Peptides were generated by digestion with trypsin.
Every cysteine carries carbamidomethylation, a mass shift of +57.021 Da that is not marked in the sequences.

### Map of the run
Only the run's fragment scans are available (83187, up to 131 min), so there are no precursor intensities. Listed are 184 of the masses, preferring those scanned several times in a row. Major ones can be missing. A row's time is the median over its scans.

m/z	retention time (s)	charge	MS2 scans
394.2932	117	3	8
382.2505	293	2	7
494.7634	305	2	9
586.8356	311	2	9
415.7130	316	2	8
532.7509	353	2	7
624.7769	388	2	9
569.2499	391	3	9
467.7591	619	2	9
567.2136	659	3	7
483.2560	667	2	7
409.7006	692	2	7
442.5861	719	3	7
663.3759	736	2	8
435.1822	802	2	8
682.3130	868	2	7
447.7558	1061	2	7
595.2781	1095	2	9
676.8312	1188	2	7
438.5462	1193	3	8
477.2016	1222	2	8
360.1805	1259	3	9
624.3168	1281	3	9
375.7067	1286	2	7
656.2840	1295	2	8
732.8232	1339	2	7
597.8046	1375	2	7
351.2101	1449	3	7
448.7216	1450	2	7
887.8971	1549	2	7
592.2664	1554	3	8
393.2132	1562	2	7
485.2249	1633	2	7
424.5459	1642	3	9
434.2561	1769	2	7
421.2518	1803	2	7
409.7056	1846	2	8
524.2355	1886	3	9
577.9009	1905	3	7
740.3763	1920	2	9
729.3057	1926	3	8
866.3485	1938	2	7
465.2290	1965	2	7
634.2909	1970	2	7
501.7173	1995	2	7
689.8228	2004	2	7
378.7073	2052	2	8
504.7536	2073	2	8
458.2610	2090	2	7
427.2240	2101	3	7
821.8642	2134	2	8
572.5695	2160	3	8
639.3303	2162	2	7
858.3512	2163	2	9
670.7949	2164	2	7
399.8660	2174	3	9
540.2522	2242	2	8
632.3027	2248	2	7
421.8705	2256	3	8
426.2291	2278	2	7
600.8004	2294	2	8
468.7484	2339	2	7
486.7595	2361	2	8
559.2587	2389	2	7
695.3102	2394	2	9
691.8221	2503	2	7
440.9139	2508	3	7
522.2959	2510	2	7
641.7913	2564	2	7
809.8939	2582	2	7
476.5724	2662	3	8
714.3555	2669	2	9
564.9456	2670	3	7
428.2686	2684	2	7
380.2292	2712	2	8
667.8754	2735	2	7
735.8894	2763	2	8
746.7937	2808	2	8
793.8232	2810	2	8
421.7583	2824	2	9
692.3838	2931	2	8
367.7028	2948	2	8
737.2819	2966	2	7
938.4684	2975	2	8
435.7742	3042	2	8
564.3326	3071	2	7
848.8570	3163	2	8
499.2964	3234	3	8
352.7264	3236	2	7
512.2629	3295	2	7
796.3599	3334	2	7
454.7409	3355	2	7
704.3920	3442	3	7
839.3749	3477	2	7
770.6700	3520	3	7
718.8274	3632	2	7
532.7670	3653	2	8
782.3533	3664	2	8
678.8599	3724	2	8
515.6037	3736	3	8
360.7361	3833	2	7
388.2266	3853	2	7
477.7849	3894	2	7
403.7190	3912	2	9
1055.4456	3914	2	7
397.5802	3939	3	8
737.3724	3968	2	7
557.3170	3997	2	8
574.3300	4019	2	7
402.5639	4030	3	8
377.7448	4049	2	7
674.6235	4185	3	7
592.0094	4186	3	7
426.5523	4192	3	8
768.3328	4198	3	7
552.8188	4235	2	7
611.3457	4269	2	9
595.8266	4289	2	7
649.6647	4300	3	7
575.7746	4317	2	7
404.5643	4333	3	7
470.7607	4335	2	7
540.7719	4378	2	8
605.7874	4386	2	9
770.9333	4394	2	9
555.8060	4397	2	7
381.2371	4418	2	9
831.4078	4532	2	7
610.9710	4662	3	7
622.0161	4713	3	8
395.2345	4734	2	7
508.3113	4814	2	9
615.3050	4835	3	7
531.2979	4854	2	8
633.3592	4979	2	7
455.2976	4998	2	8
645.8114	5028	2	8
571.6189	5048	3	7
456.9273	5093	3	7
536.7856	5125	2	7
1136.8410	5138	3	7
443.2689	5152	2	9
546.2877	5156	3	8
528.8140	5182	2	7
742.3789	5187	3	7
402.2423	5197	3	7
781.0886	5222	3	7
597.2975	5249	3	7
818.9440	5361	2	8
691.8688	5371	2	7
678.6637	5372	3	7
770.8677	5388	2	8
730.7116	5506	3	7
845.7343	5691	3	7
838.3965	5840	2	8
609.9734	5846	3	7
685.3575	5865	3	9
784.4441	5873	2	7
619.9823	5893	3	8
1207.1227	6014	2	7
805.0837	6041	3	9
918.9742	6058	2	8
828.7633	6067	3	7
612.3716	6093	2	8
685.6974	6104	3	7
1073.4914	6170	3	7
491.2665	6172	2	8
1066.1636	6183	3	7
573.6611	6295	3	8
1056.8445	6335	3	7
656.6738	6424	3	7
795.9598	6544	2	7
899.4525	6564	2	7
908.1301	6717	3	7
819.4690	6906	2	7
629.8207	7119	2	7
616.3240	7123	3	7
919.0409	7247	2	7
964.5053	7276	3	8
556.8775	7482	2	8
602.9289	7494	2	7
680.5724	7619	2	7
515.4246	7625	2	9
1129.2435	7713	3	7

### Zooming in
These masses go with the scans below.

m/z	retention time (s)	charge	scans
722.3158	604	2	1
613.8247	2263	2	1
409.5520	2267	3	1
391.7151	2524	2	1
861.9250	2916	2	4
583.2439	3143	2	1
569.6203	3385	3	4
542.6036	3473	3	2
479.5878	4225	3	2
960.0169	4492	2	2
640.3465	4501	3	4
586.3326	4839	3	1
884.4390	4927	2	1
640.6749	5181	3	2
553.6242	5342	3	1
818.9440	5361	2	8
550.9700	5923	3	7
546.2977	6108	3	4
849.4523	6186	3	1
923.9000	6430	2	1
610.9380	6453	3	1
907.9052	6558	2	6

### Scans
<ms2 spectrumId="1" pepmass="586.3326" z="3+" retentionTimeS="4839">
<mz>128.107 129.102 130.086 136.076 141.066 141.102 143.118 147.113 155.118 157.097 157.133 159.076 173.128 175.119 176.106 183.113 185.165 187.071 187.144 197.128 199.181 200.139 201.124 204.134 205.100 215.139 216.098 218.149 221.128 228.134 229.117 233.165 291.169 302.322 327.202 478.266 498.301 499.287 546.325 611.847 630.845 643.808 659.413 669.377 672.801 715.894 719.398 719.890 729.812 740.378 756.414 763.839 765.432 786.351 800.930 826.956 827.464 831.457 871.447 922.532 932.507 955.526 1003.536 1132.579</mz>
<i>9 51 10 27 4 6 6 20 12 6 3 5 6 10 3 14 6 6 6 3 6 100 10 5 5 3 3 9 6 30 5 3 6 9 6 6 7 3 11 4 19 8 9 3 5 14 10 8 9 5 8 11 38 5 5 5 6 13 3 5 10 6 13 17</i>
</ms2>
Peak identities: y1 +K at 147.113, y2 +A at 218.149, y5 +SQI at 546.325, y6 +L at 659.413, y8 +GD at 831.457, y9 +T at 932.507, y10 +A at 1003.536, y11 +E at 1132.579, y12(2+) +K at 630.845, y14(2+) +GI at 715.894, y15(2+) +V at 765.432, b2 +NI at 228.134, b3 +V at 327.202, y1-18 at 129.102, y1-17 at 130.086, y2-17 at 201.124, y7-18 at 756.414, a2 at 200.139, int TG-18 at 141.066, int VG at 157.097, int TG at 159.076, int SQ at 216.098, int DL at 229.117
Peptide: NIVGIKEATGDLSQIAK
Probability: 99%
Not ruled out: none

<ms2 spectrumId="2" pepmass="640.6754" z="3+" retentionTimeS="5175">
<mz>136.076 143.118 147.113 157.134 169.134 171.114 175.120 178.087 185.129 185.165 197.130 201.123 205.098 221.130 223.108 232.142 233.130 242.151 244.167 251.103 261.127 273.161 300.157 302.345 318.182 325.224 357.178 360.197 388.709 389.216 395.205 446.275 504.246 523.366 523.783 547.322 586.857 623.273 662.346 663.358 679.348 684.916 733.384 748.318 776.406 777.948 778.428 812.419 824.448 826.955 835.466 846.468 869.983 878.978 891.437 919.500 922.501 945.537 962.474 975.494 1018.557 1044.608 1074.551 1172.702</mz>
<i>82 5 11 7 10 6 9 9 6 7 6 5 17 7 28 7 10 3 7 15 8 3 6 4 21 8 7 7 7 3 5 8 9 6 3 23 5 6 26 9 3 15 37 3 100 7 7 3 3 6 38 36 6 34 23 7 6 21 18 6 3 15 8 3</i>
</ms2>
Peak identities: y1 +R at 175.120, y2 +G at 232.142, y4 +TI at 446.275, y5 +T at 547.322, y6 +D at 662.346, y7 +A at 733.384, y8 +I at 846.468, y9 +V at 945.537, y10 +V at 1044.608, y11 +K at 1172.702, y11(2+) at 586.857, y13(2+) +PV at 684.916, y15(2+) +GE at 777.948, y16(2+) +N(+0.98) at 835.466, y17(2+) +S at 878.978, b2 +YS at 251.103, b7 at 748.318, b10 +KVV at 1074.551, y16-17(2+) at 826.955, y17-18(2+) at 869.983, a2 at 223.108, int IG-28 at 143.118, int IA-28 at 157.134, int PV-28 at 169.134, int IG at 171.114, int IA at 185.129, int PV at 197.130, int IAD at 300.157, int PVK at 325.224, Imm-Y at 136.076
Peptide: YSN(+0.98)GEPVKVVIADTTIGR
Probability: 98%
Not ruled out: none

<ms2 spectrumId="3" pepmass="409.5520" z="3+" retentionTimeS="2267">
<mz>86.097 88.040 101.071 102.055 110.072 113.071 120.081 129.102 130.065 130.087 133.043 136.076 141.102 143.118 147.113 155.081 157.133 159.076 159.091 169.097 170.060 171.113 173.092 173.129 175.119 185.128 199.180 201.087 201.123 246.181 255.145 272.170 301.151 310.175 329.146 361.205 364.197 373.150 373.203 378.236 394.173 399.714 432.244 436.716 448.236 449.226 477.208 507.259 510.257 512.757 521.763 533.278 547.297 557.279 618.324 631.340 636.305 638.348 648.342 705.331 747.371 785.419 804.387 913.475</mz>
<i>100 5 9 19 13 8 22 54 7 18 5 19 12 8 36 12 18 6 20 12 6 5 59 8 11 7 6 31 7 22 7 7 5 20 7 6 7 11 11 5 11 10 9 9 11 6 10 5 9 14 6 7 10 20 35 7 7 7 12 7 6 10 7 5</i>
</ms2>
Peak identities: y1 +K at 147.113, y2 +Y at 310.175, y4 +AE at 510.257, y5 +K at 638.348, y6 +F at 785.419, y7 +Q at 913.475, y8(2+) +E at 521.763, y9(2+) +A at 557.279, b2 +LA at 185.128, y1-18 at 129.102, y1-17 at 130.087, y7-18(2+) at 448.236, y8-18(2+) at 512.757, a2 at 157.133, int AEQ at 329.146, Imm-L/I at 86.097, Imm-Q at 101.071, Imm-E at 102.055, Imm-F at 120.081, Imm-Y at 136.076
Peptide: LAEQFKAEYK
Probability: 99%
Not ruled out: none

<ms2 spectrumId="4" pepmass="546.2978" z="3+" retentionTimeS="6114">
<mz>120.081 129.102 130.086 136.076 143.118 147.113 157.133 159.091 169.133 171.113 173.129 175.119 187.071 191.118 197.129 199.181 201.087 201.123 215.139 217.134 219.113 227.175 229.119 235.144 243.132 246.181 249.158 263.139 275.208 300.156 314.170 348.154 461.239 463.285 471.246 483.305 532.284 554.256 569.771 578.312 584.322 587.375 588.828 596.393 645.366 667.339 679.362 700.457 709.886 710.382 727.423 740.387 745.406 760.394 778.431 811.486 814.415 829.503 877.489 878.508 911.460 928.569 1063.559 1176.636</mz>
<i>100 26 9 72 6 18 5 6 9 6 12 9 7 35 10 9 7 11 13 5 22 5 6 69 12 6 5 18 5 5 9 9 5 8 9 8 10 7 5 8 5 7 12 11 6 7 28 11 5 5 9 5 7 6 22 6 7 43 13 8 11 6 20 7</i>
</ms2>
Peak identities: y1 +K at 147.113, y2 +K at 275.208, y4 +ST at 463.285, y5 +D at 578.312, y6 +T at 679.362, y7 +V at 778.431, y8 +V at 877.489, y10 +GE at 1063.559, y10(2+) at 532.284, y11 +L at 1176.636, y11(2+) at 588.828, y12(2+) +L at 645.366, y13(2+) +E at 709.886, y14(2+) +A at 745.406, b2 +FA at 219.113, b3 +E at 348.154, b4 +L at 461.239, b7 +LGE at 760.394, y1-18 at 129.102, y1-17 at 130.086, a2 at 191.118, int LG-28 at 143.118, int LG at 171.113, int VT-28 at 173.129, int GE at 187.071, int LL-28 at 199.181, int AE at 201.087, int VT at 201.123, int EL-28 at 215.139, int LL at 227.175, int EV at 229.119, int EL at 243.132, int LGE at 300.156, int AEL at 314.170, Imm-F at 120.081, y13(2+) 13C at 710.382
Peptide: FAELLGEVVTDSTKK
Probability: 99%
Not ruled out: none

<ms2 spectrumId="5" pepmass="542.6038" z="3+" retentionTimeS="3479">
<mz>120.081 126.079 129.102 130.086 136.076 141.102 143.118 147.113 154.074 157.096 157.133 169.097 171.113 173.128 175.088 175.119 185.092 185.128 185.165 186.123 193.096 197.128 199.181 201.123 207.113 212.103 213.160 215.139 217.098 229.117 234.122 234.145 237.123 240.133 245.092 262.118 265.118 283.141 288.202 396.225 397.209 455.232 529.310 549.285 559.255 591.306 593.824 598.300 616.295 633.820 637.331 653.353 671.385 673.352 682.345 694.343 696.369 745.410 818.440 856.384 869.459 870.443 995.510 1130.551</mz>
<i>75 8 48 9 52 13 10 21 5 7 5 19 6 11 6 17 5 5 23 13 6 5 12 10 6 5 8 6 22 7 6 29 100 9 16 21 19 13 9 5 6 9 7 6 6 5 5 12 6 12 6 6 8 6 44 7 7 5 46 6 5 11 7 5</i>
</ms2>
Peak identities: y1 +K at 147.113, y2 +S at 234.145, y3(2+) +D at 175.088, y5 +SL at 549.285, y9 at 995.510, y11(2+) +AE at 598.300, y12(2+) +A at 633.820, y13(2+) +P at 682.345, y13(3+) at 455.232, b2 +FN at 262.118, y1-18 at 129.102, y1-17 at 130.086, b2-17 at 245.092, a2 at 234.122, int PAA at 240.133, int NPA at 283.141, Imm-F at 120.081
Peptide: FNPAAEGNKFSLDSK selected as M+1
Probability: 99%
Not ruled out: none

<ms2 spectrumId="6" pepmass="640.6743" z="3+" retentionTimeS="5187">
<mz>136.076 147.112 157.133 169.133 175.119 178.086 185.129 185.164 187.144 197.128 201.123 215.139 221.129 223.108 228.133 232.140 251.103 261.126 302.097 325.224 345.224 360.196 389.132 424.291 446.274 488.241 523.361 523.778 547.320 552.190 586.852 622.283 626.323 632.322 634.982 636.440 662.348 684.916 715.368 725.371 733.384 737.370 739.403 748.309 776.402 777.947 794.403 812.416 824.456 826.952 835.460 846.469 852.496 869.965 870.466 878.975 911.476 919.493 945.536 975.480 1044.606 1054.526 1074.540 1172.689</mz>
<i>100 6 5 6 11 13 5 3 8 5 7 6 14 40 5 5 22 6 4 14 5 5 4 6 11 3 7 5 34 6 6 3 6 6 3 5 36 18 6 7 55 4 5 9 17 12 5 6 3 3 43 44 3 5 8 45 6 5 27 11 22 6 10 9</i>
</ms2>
The same precursor as scan 2 and at about the same time. Shared peaks include that scan's y9, y10, y11, y11(2+), y13(2+), y15(2+), y16(2+) and y17(2+).
Peak identities: y1 +R at 175.119, y2 +G at 232.140, y3 +I at 345.224, y4 +T at 446.274, y5 +T at 547.320, y6 +D at 662.348, y7 +A at 733.384, y8 +I at 846.469, y9 +V at 945.536, y10 +V at 1044.606, y11 +K at 1172.689, y11(2+) at 586.852, y13(2+) +PV at 684.916, y15(2+) +GE at 777.947, y16(2+) +N(+0.98) at 835.460, y17(2+) +S at 878.975, b2 +YS at 251.103, b5 +N(+0.98)GE at 552.190, b7 +PV at 748.309, b9 +KV at 975.480, b9(2+) at 488.241, b10 +V at 1074.540, y7-18 at 715.368, y16-17(2+) at 826.952, y17-18(2+) at 869.965, y17-17(2+) at 870.466, a2 at 223.108, int IA-28 at 157.133, int PV-28 at 169.133, int IA at 185.129, int TI-28 at 187.144, int PV at 197.128, int TI at 215.139, int N(+0.98)GE at 302.097, int PVK at 325.224, int SN(+0.98)GE at 389.132, int PVKV at 424.291, int PVKVV at 523.361, int PVKVVI at 636.440, Imm-Y at 136.076
Peptide: YSN(+0.98)GEPVKVVIADTTIGR
Probability: 99%
Not ruled out: none

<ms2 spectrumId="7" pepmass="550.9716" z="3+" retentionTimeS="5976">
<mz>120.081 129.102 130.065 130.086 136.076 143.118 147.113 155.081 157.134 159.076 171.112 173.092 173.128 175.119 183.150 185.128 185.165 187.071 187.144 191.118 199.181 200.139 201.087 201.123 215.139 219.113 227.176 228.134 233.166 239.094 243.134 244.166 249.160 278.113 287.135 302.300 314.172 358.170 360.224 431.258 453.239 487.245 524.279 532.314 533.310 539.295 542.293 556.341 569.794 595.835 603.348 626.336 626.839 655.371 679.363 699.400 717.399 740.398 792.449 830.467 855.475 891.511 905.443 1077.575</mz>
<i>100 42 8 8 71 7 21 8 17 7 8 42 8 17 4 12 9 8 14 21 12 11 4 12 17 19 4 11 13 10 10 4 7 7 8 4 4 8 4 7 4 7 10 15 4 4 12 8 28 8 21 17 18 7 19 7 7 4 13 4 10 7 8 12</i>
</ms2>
Peak identities: no assignments
Peptide: no peptide assigned

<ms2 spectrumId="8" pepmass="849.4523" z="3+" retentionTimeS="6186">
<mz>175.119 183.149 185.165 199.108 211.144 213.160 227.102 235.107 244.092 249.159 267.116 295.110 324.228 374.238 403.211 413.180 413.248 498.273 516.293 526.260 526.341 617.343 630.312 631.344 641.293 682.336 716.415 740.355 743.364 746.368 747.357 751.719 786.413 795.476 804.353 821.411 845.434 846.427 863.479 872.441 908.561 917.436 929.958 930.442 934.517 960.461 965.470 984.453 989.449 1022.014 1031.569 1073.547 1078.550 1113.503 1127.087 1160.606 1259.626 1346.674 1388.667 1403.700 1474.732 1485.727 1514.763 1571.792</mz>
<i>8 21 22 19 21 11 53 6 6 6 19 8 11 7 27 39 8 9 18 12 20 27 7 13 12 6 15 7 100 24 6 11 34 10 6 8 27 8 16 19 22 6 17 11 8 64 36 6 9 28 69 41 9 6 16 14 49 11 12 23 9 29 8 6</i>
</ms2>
Peak identities: y1 +R at 175.119, y3 +PM at 403.211, y4 +L at 516.293, y5 +T at 617.343, y6 +V at 716.415, y7 +F at 863.479, y8 +A at 934.517, y9 +P at 1031.569, y10 +E at 1160.606, y12 +GE at 1346.674, y13 +G at 1403.700, y14 +A at 1474.732, b4 at 413.248, b5 +I at 526.341, b8 +PAT at 795.476, b9 +I at 908.561, b15 at 1514.763, int GGE at 244.092
Peptide: VANKIPATIYAGGEEPAFVTLPMR selected as M+1
Probability: 99%
Not ruled out: none

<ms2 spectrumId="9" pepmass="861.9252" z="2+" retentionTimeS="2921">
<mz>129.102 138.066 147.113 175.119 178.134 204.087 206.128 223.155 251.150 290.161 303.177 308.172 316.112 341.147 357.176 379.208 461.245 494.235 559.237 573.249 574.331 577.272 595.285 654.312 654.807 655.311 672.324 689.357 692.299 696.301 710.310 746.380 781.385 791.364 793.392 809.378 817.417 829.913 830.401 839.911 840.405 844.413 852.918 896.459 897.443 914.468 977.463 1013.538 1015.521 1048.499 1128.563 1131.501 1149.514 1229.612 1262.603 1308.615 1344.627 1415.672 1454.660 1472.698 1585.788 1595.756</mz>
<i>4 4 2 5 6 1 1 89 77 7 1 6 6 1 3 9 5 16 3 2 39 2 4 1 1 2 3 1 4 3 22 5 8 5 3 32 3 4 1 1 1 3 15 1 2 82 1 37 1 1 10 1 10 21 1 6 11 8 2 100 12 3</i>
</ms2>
Peak identities: no assignments
Peptide: unidentified

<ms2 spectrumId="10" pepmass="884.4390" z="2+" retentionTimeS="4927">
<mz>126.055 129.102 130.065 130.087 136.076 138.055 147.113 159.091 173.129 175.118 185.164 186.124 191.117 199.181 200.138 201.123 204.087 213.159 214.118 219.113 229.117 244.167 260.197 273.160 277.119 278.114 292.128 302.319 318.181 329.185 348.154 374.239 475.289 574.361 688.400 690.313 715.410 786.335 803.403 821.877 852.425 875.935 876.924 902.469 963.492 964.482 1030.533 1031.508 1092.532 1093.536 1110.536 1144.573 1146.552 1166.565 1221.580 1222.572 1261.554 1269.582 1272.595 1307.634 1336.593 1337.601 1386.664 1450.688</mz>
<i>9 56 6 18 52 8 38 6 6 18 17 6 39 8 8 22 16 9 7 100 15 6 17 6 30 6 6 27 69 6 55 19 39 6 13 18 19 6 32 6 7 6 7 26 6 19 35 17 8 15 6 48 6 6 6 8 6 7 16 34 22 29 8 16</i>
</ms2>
Peak identities: y1 +R at 175.118, y6 at 690.313, y7 +I at 803.403, y8 +V at 902.469, y10 +GA at 1030.533, y11 +N at 1144.573, y12 +Y at 1307.634, b2 +FE at 277.119, b3 +A at 348.154, p-17(2+) at 875.935, int INT at 329.185, Imm-Y at 136.076
Peptide: FEALYNGAVINTGENR
Probability: 99%
Not ruled out: none

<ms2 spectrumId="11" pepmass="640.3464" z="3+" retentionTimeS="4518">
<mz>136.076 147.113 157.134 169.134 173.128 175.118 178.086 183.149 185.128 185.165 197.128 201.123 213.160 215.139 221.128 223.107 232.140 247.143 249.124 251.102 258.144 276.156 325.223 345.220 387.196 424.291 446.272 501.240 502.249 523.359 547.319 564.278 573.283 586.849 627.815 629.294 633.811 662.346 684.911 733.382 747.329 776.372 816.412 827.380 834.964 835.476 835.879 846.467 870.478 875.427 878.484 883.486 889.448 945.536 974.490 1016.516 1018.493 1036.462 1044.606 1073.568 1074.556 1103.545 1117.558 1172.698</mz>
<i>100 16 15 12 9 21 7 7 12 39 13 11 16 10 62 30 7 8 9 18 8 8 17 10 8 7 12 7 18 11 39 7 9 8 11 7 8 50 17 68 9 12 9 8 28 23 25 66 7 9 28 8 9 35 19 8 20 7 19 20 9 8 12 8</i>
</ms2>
Against scan 6, the neutral mass is about 0.98 Da lighter. Recurring here: scan 6's y6, y7, y8, y9, y10, y11, y11(2+) and y13(2+). Shifted by that mass, divided by the ion's charge: that scan's b7 to 747.329, b9 to 974.490, b10 to 1073.568, y16(2+) to 834.964, y17(2+) to 878.484.
Peak identities: y1 +R at 175.118, y2 +G at 232.140, y3 +I at 345.220, y4 +T at 446.272, y5 +T at 547.319, y6 +D at 662.346, y7 +A at 733.382, y8 +I at 846.467, y9 +V at 945.536, y10 +V at 1044.606, y11 +K at 1172.698, y11(2+) at 586.849, y13(2+) +PV at 684.911, y16(2+) +NGE at 834.964, y17(2+) +S at 878.484, b2 +YS at 251.102, b7 at 747.329, b8 +K at 875.427, b9 +V at 974.490, b10 +V at 1073.568, a2 at 223.107, int IA-28 at 157.134, int PV-28 at 169.134, int IA at 185.128, int VI-28 at 185.165, int PV at 197.128, int VI at 213.160, int TI at 215.139, int PVK at 325.223, int PVKV at 424.291, int PVKVV at 523.359, Imm-Y at 136.076
Peptide: YSNGEPVKVVIADTTIGR
Probability: 99%
Not ruled out: none

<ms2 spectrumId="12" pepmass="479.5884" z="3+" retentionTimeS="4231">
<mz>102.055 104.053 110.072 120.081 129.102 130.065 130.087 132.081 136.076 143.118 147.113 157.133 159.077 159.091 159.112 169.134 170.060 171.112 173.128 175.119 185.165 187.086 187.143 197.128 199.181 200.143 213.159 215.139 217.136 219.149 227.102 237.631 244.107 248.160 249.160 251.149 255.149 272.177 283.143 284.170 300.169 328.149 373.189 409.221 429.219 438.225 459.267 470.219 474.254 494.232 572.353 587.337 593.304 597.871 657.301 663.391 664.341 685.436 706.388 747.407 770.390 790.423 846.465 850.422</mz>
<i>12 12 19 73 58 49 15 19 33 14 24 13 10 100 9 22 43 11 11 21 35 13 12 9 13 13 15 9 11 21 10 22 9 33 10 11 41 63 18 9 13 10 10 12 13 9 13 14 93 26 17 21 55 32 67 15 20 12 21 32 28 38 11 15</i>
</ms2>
Peak identities: y1 +K at 147.113, y2 +T at 248.160, y4 +PE at 474.254, y4(2+) at 237.631, y5 +L at 587.337, b2 +IH at 251.149, b4 +NE at 494.232, b6 +LG at 664.341, b7 +W at 850.422, y1-18 at 129.102, y1-17 at 130.087, int PET at 328.149, Imm-E at 102.055, Imm-H at 110.072, Imm-W at 159.091
Peptide: IHNELGWLPETK
Probability: 99%
Not ruled out: none

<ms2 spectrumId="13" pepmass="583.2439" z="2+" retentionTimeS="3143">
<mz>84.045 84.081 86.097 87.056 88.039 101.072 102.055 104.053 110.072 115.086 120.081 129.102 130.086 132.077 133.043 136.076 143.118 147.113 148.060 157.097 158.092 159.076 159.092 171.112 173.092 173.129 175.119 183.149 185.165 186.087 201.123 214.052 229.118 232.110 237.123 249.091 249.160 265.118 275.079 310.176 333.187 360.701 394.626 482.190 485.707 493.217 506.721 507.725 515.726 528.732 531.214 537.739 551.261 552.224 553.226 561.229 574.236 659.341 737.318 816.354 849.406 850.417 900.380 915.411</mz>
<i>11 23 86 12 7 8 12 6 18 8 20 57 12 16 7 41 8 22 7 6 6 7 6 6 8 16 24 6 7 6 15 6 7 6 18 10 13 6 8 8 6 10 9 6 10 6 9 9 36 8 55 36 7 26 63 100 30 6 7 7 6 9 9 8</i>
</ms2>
Peak identities: no assignments
Peptide: unknown

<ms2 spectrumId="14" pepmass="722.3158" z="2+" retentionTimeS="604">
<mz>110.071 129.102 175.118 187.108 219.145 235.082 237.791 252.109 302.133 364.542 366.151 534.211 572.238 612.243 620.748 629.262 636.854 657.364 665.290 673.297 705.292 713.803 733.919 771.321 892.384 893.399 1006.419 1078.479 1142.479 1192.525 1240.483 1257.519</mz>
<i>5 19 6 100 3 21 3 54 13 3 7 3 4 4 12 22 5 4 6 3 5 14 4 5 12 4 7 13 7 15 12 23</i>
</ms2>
Peak identities: y2 +PA at 187.108, y3 +D at 302.133, y8 at 893.399, y10 +GQ at 1078.479, y11 +N at 1192.525, y12(2+) +H at 665.290, b2 +NH at 252.109, b3 +N at 366.151, b7 at 771.321, b11 at 1257.519, b11(2+) at 629.262, b2-17 at 235.082, b5-17 at 534.211, b11-17 at 1240.483, b11-17(2+) at 620.748, p-17(2+) at 713.803, Imm-H at 110.071
Peptide: NHNGQGYKDQDPA
Probability: 99%
Not ruled out: none

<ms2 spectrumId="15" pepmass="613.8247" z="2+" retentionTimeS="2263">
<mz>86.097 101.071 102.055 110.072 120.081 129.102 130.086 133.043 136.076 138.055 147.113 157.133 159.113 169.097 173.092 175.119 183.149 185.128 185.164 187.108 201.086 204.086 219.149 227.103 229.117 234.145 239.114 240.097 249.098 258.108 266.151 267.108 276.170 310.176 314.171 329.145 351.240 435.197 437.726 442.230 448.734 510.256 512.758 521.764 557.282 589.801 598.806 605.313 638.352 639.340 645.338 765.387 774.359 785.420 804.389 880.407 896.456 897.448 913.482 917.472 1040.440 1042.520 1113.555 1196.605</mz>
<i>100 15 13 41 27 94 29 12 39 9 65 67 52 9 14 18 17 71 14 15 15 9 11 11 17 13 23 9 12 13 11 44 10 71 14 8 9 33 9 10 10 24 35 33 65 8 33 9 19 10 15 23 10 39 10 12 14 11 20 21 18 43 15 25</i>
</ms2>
The same neutral mass as scan 3, in a different charge state and at about the same time. Shared peaks include scan 3's y1, y2, y4, y5, y6, y7, y8(2+) and y9(2+).
Peak identities: y1 +K at 147.113, y2 +Y at 310.176, y4 +AE at 510.256, y5 +K at 638.352, y6 +F at 785.420, y7 +Q at 913.482, y8 +E at 1042.520, y8(2+) at 521.764, y9 +A at 1113.555, y9(2+) at 557.282, b2 +LA at 185.128, b3 +E at 314.171, b4 +Q at 442.230, b8 at 917.472, y1-18 at 129.102, y1-17 at 130.086, y7-17 at 896.456, y7-17(2+) at 448.734, y8-18(2+) at 512.758, a2 at 157.133, p-17(2+) at 605.313, int AE-28 at 173.092, int AE at 201.086, int EQ-18 at 240.097, int EQ at 258.108, int FK at 276.170, int AEQ at 329.145, Imm-L/I at 86.097, Imm-Q at 101.071, Imm-E at 102.055, Imm-F at 120.081, Imm-Y at 136.076
Peptide: LAEQFKAEYK
Probability: 99%
Not ruled out: none

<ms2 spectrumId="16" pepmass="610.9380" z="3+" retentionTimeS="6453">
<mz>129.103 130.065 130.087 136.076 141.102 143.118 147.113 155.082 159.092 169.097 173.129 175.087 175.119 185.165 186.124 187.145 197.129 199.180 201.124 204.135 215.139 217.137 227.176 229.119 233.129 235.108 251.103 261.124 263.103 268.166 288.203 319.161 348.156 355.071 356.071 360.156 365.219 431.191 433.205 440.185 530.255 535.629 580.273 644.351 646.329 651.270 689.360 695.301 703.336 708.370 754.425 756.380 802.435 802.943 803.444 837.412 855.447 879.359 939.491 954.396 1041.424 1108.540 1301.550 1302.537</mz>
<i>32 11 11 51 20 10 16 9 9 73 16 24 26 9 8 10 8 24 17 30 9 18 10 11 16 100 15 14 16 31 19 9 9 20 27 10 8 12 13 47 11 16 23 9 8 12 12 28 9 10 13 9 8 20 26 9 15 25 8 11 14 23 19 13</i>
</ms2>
Peak identities: y1 +K at 147.113, y2 +G at 204.135, y3 +D at 319.161, y4 +N at 433.205, y5 +F at 580.273, y6 +D at 695.301, y6(2+) at 348.156, y8 +GW(+15.99) at 954.396, y9 +S at 1041.424, y11 +PY at 1301.550, y11(2+) at 651.270, b2 +DF at 263.103, b3 +P at 360.156, b4 +A at 431.191, y1-18 at 129.103, y1-17 at 130.087, y2-18 at 186.124, y7-18 at 879.359, y7-18(2+) at 440.185, a2 at 235.108, int PA-28 at 141.102, int PA at 169.097, int VP at 197.129, int PY-28 at 233.129, int YS at 251.103, int PY at 261.124, int PAV at 268.166, int PAVP at 365.219, Imm-Y at 136.076, Imm-W at 159.092
Peptide: DFPAVPYSGW(+15.99)DFNDGK
Probability: 75%
Not ruled out: anything else 25%

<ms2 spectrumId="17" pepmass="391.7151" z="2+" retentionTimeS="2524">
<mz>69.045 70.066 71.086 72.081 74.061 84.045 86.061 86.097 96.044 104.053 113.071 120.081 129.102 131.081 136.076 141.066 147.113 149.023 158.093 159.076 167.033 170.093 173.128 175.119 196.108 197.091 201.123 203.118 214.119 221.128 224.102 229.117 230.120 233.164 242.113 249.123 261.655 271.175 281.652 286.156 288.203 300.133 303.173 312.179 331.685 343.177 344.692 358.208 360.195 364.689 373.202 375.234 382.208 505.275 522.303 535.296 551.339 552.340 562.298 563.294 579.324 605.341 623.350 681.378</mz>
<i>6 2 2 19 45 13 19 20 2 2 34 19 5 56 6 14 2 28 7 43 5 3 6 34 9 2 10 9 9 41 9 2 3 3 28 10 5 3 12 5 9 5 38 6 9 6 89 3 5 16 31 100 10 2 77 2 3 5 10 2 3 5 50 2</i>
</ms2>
Peak identities: y1 +R at 175.119, y2 +I at 288.203, y3 +S at 375.234, y4 +F at 522.303, y4(2+) at 261.655, y5 +T at 623.350, y5(2+) at 312.179, b2 +GT at 159.076, y1-17 at 158.093, y2-17 at 271.175, y3-17 at 358.208, y4-17 at 505.275, y5-18 at 605.341, y5-18(2+) at 303.173, b2-18 at 141.066, b3-18 at 242.113, a2 at 131.081, p-18(2+) at 382.208, int SI-28 at 173.128, int SI at 201.123, int TF-28 at 221.128, int TF at 249.123, Imm-T at 74.061, Imm-L/I at 86.097, Imm-F at 120.081
Peptide: GTTFSIR selected as M+1
Probability: 99%
Not ruled out: none

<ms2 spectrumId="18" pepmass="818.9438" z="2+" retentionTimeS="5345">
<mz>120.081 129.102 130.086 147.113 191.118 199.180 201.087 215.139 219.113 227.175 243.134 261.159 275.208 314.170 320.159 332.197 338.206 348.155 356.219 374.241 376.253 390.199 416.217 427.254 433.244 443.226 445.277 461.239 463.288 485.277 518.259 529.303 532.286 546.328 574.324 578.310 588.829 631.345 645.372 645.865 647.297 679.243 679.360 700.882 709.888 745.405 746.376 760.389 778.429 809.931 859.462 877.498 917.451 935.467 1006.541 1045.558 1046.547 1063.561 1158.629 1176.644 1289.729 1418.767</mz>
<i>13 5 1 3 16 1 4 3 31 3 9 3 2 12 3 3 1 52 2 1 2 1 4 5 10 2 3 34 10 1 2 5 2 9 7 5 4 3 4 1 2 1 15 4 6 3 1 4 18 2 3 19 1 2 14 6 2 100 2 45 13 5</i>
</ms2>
The same neutral mass as scan 4, at another charge, but 13 min earlier. The peaks in common include that scan's y8, y10, y10(2+), y11, y11(2+), y12(2+), y13(2+) and y14(2+).
Peak identities: y1 +K at 147.113, y2 +K at 275.208, y3 +T at 376.253, y4 +S at 463.288, y5 +D at 578.310, y6 +T at 679.360, y7 +V at 778.429, y8 +V at 877.498, y9 +E at 1006.541, y10 +G at 1063.561, y10(2+) at 532.286, y11 +L at 1176.644, y11(2+) at 588.829, y12 +L at 1289.729, y12(2+) at 645.372, y13 +E at 1418.767, y13(2+) at 709.888, y14(2+) +A at 745.405, b2 +FA at 219.113, b3 +E at 348.155, b4 +L at 461.239, b5 +L at 574.324, b6 +G at 631.345, b7 +E at 760.389, b8 +V at 859.462, y1-18 at 129.102, y1-17 at 130.086, y4-18 at 445.277, y10-18 at 1045.558, y10-17 at 1046.547, y11-18 at 1158.629, y13-18(2+) at 700.882, b4-18 at 443.226, a2 at 191.118, a3 at 320.159, a4 at 433.244, a5 at 546.328, p-18(2+) at 809.931, int LL-28 at 199.180, int AE at 201.087, int EL-28 at 215.139, int LL at 227.175, int EL at 243.134, int AEL at 314.170, int ELL-18 at 338.206, int ELL at 356.219, int AELL at 427.254, Imm-F at 120.081
Peptide: FAELLGEVVTDSTKK
Probability: 99%
Not ruled out: none

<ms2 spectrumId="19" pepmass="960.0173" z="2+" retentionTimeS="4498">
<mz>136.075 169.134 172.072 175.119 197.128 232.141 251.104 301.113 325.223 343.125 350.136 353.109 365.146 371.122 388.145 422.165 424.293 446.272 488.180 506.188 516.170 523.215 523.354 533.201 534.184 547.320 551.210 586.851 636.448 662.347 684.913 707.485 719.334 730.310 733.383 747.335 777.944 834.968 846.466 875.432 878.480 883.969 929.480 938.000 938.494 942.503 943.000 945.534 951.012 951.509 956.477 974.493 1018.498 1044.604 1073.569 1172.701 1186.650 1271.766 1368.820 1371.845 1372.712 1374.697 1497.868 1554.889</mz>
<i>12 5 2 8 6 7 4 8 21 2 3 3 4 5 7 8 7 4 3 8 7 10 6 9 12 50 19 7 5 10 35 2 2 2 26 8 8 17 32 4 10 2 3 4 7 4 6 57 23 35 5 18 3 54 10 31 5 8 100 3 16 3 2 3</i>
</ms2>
The same neutral mass as scan 11, at another charge and at about the same time. Shared peaks include that scan's y8, y9, y10, y11, y11(2+), y13(2+), y16(2+) and y17(2+).
Peak identities: y1 +R at 175.119, y2 +G at 232.141, y4 +TI at 446.272, y5 +T at 547.320, y6 +D at 662.347, y7 +A at 733.383, y8 +I at 846.466, y9 +V at 945.534, y10 +V at 1044.604, y11 +K at 1172.701, y11(2+) at 586.851, y12 +V at 1271.766, y13 +P at 1368.820, y13(2+) at 684.913, y14 +E at 1497.868, y15 +G at 1554.889, y15(2+) at 777.944, y16(2+) +N at 834.968, y17(2+) +S at 878.480, b2 +YS at 251.104, b3 +N at 365.146, b4 +G at 422.165, b5 +E at 551.210, b7 +PV at 747.335, b8 +K at 875.432, b9 +V at 974.493, b10 +V at 1073.569, b11 +I at 1186.650, b13 +AD at 1372.712, b5-18 at 533.201, b5-17 at 534.184, b7-17 at 730.310, b9-18 at 956.477, a5 at 523.215, a7 at 719.334, p-18(2+) at 951.012, p-17(2+) at 951.509, int PV-28 at 169.134, int NG at 172.072, int PV at 197.128, int NGE at 301.113, int PVK at 325.223, int SNGE at 388.145, int PVKV at 424.293, int PVKVVI at 636.448, Imm-Y at 136.075
Peptide: YSNGEPVKVVIADTTIGR
Probability: 99%
Not ruled out: none

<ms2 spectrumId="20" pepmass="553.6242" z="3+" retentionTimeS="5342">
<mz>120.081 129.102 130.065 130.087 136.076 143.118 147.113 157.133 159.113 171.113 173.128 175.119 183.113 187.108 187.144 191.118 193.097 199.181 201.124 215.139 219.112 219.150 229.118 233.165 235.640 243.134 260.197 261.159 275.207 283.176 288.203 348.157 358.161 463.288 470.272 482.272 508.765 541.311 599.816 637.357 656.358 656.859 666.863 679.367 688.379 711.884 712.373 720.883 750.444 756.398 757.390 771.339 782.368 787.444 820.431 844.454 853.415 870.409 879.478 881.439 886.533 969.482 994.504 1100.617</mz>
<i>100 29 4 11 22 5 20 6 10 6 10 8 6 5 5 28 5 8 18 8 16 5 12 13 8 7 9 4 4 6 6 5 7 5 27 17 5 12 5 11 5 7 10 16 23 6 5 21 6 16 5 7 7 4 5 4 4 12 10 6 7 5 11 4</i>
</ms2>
Relative to scan 18, the neutral mass is about 21.98 Da heavier. The peaks in common include scan 18's b2, b3, y1, y2, y4 and y6. Shifted by that mass, divided by the ion's charge: that scan's b7 to 782.368, b8 to 881.439, y11(2+) to 599.816, y12(2+) to 656.358, y13(2+) to 720.883.
Peak identities: y1 +K at 147.113, y2 +K at 275.207, y4 +ST at 463.288, y6 +TD at 679.367, y11(2+) at 599.816, y12(2+) +L at 656.358, y13(2+) +E at 720.883, y14(2+) +A at 756.398, b2 +FA at 219.112, b3 +E at 348.157, b7 at 782.368, b8 +V at 881.439, y1-18 at 129.102, y1-17 at 130.087, y13-18(2+) at 711.884, y13-17(2+) at 712.373, a2 at 191.118, Imm-F at 120.081, y12(2+) 13C at 656.859
Peptide: FAELLGEVVTDSTKK with a sodium ion in place of a proton (+21.982 Da); the site is not settled
Probability: 90%
Not ruled out: none

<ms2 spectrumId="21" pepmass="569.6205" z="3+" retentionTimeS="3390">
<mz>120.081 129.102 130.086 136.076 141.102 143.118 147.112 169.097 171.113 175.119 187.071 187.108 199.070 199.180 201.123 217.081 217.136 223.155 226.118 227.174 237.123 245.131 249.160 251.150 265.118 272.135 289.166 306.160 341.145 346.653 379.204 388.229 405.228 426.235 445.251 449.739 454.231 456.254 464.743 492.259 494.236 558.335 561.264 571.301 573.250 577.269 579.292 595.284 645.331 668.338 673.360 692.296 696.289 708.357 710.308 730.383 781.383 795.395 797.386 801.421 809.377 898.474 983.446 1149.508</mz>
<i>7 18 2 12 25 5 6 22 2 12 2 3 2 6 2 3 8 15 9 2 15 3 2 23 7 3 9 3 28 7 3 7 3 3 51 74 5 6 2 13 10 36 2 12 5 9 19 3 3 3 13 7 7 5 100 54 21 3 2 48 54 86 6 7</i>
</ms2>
Peak identities: y1 +R at 175.119, y4 +VGG at 388.229, y5 +G at 445.251, y6 +I at 558.335, y7 +D at 673.360, y8 +G at 730.383, y9 +A at 801.421, y10 +P at 898.474, y10(2+) at 449.739, b2 +HI at 251.150, b4 +GA at 379.204, b5 +D at 494.236, b6 +T at 595.284, b7 +D at 710.308, b8 +V at 809.377, b12 at 1149.508, y3-17 at 272.135, b6-18 at 577.269, b7-18 at 692.296, b7-18(2+) at 346.653, a2 at 223.155, a8 at 781.383, int PA-28 at 141.102, int IG-28 at 143.118, int PA at 169.097, int IG at 171.113, int AD at 187.071, int DT-18 at 199.070, int DT at 217.081, int PAG at 226.118, int PAGD at 341.145, int PAGDI at 454.231
Peptide: HIGADTDVPAGDIGVGGR
Probability: 65%
Not ruled out: HLGADTDVPAGDIGVGGR 35%
Leucine and isoleucine cannot be told apart here.

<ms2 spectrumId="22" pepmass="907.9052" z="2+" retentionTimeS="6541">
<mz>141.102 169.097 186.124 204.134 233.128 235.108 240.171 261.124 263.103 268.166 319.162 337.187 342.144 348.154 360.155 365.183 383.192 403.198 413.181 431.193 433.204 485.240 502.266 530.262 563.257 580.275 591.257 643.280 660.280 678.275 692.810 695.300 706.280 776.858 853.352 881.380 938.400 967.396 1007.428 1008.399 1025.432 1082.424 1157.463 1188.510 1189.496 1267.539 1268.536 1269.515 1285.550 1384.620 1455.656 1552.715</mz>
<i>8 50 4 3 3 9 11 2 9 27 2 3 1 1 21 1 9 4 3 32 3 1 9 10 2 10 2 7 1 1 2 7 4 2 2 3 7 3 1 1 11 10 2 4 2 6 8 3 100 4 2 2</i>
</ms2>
Peak identities: y2 +GK at 204.134, y3 +D at 319.162, y4 +N at 433.204, y5 +F at 580.275, y6 +D at 695.300, y7 +W at 881.380, y8 +G at 938.400, y9 +S at 1025.432, y11 +PY at 1285.550, y11(2+) at 643.280, y12 +V at 1384.620, y12(2+) at 692.810, y13 +A at 1455.656, y14 +P at 1552.715, y14(2+) at 776.858, b2 +DF at 263.103, b3 +P at 360.155, b4 +A at 431.193, b5 +V at 530.262, y2-18 at 186.124, y6-17 at 678.275, y9-18 at 1007.428, y9-17 at 1008.399, y11-18 at 1267.539, b3-18 at 342.144, b4-18 at 413.181, a2 at 235.108, a4 at 403.198, a5 at 502.266, int PA-28 at 141.102, int PA at 169.097, int PY-28 at 233.128, int PY at 261.124, int PAV at 268.166, int PYS at 348.154, int PYSGW at 591.257, int PYSGWD at 706.280, y11-18 13C at 1268.536
Peptide: DFPAVPYSGWDFNDGK
Probability: 99%
Not ruled out: none

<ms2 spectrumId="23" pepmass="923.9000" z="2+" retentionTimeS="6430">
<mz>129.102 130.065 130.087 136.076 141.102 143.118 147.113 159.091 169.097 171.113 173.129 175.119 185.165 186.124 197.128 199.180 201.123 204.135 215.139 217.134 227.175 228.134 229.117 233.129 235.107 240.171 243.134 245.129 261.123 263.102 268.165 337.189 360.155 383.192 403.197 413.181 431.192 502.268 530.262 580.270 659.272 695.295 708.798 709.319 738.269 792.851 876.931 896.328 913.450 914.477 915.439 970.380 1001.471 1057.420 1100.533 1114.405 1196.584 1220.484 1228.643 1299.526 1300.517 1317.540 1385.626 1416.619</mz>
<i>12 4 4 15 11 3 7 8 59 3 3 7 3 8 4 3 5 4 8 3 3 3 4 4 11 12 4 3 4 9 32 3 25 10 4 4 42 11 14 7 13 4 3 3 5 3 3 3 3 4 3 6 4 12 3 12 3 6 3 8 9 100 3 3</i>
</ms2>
Against scan 22, this peptide measures about 31.99 Da heavier. Recurring here: scan 22's b2, b3, b4, b5, y2, y5 and y6. Shifted by that mass, divided by the ion's charge: that scan's y8 to 970.380, y9 to 1057.420, y11 to 1317.540, y11(2+) to 659.272, y12 to 1416.619.
Peak identities: y1 +K at 147.113, y2 +G at 204.135, y5 +FND at 580.270, y6 +D at 695.295, y8 +GW(+31.99) at 970.380, y9 +S at 1057.420, y10 +Y at 1220.484, y11 +P at 1317.540, y11(2+) at 659.272, y12 +V at 1416.619, y12(2+) at 708.798, y14(2+) +PA at 792.851, b2 +DF at 263.102, b3 +P at 360.155, b4 +A at 431.192, b5 +V at 530.262, y1-18 at 129.102, y1-17 at 130.087, y2-18 at 186.124, y11-18 at 1299.526, y11-17 at 1300.517, b4-18 at 413.181, a2 at 235.107, a4 at 403.197, a5 at 502.268, int PA-28 at 141.102, int AV-28 at 143.118, int PA at 169.097, int AV at 171.113, int VP at 197.128, int FP-28 at 217.134, int PY-28 at 233.129, int FP at 245.129, int PY at 261.123, int PAV at 268.165, int PYSGW(+31.99)D at 738.269, Imm-Y at 136.076, Imm-W at 159.091
Peptide: DFPAVPYSGW(+31.99)DFNDGK
Probability: 90%
Not ruled out: none

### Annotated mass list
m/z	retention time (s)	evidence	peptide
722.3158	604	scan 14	NHNGQGYKDQDPA
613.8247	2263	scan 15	LAEQFKAEYK
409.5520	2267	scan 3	LAEQFKAEYK
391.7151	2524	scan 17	GTTFSIR selected as M+1
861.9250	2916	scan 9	unlabelled
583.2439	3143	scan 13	unlabelled
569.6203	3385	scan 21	HIGADTDVPAGDIGVGGR (I or L uncertain)
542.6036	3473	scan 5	FNPAAEGNKFSLDSK selected as M+1
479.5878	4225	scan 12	IHNELGWLPETK
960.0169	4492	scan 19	YSNGEPVKVVIADTTIGR
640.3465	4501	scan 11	YSNGEPVKVVIADTTIGR
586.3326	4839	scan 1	NIVGIKEATGDLSQIAK
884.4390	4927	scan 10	FEALYNGAVINTGENR
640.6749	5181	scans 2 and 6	YSN(+0.98)GEPVKVVIADTTIGR
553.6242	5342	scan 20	FAELLGEVVTDSTKK, carrying a sodium ion in place of a proton (+21.982 Da) at an undetermined site
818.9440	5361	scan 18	FAELLGEVVTDSTKK
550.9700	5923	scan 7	unlabelled
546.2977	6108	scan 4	FAELLGEVVTDSTKK
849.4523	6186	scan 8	VANKIPATIYAGGEEPAFVTLPMR selected as M+1
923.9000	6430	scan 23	DFPAVPYSGW(+31.99)DFNDGK
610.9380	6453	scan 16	DFPAVPYSGW(+15.99)DFNDGK (uncertain)
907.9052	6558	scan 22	DFPAVPYSGWDFNDGK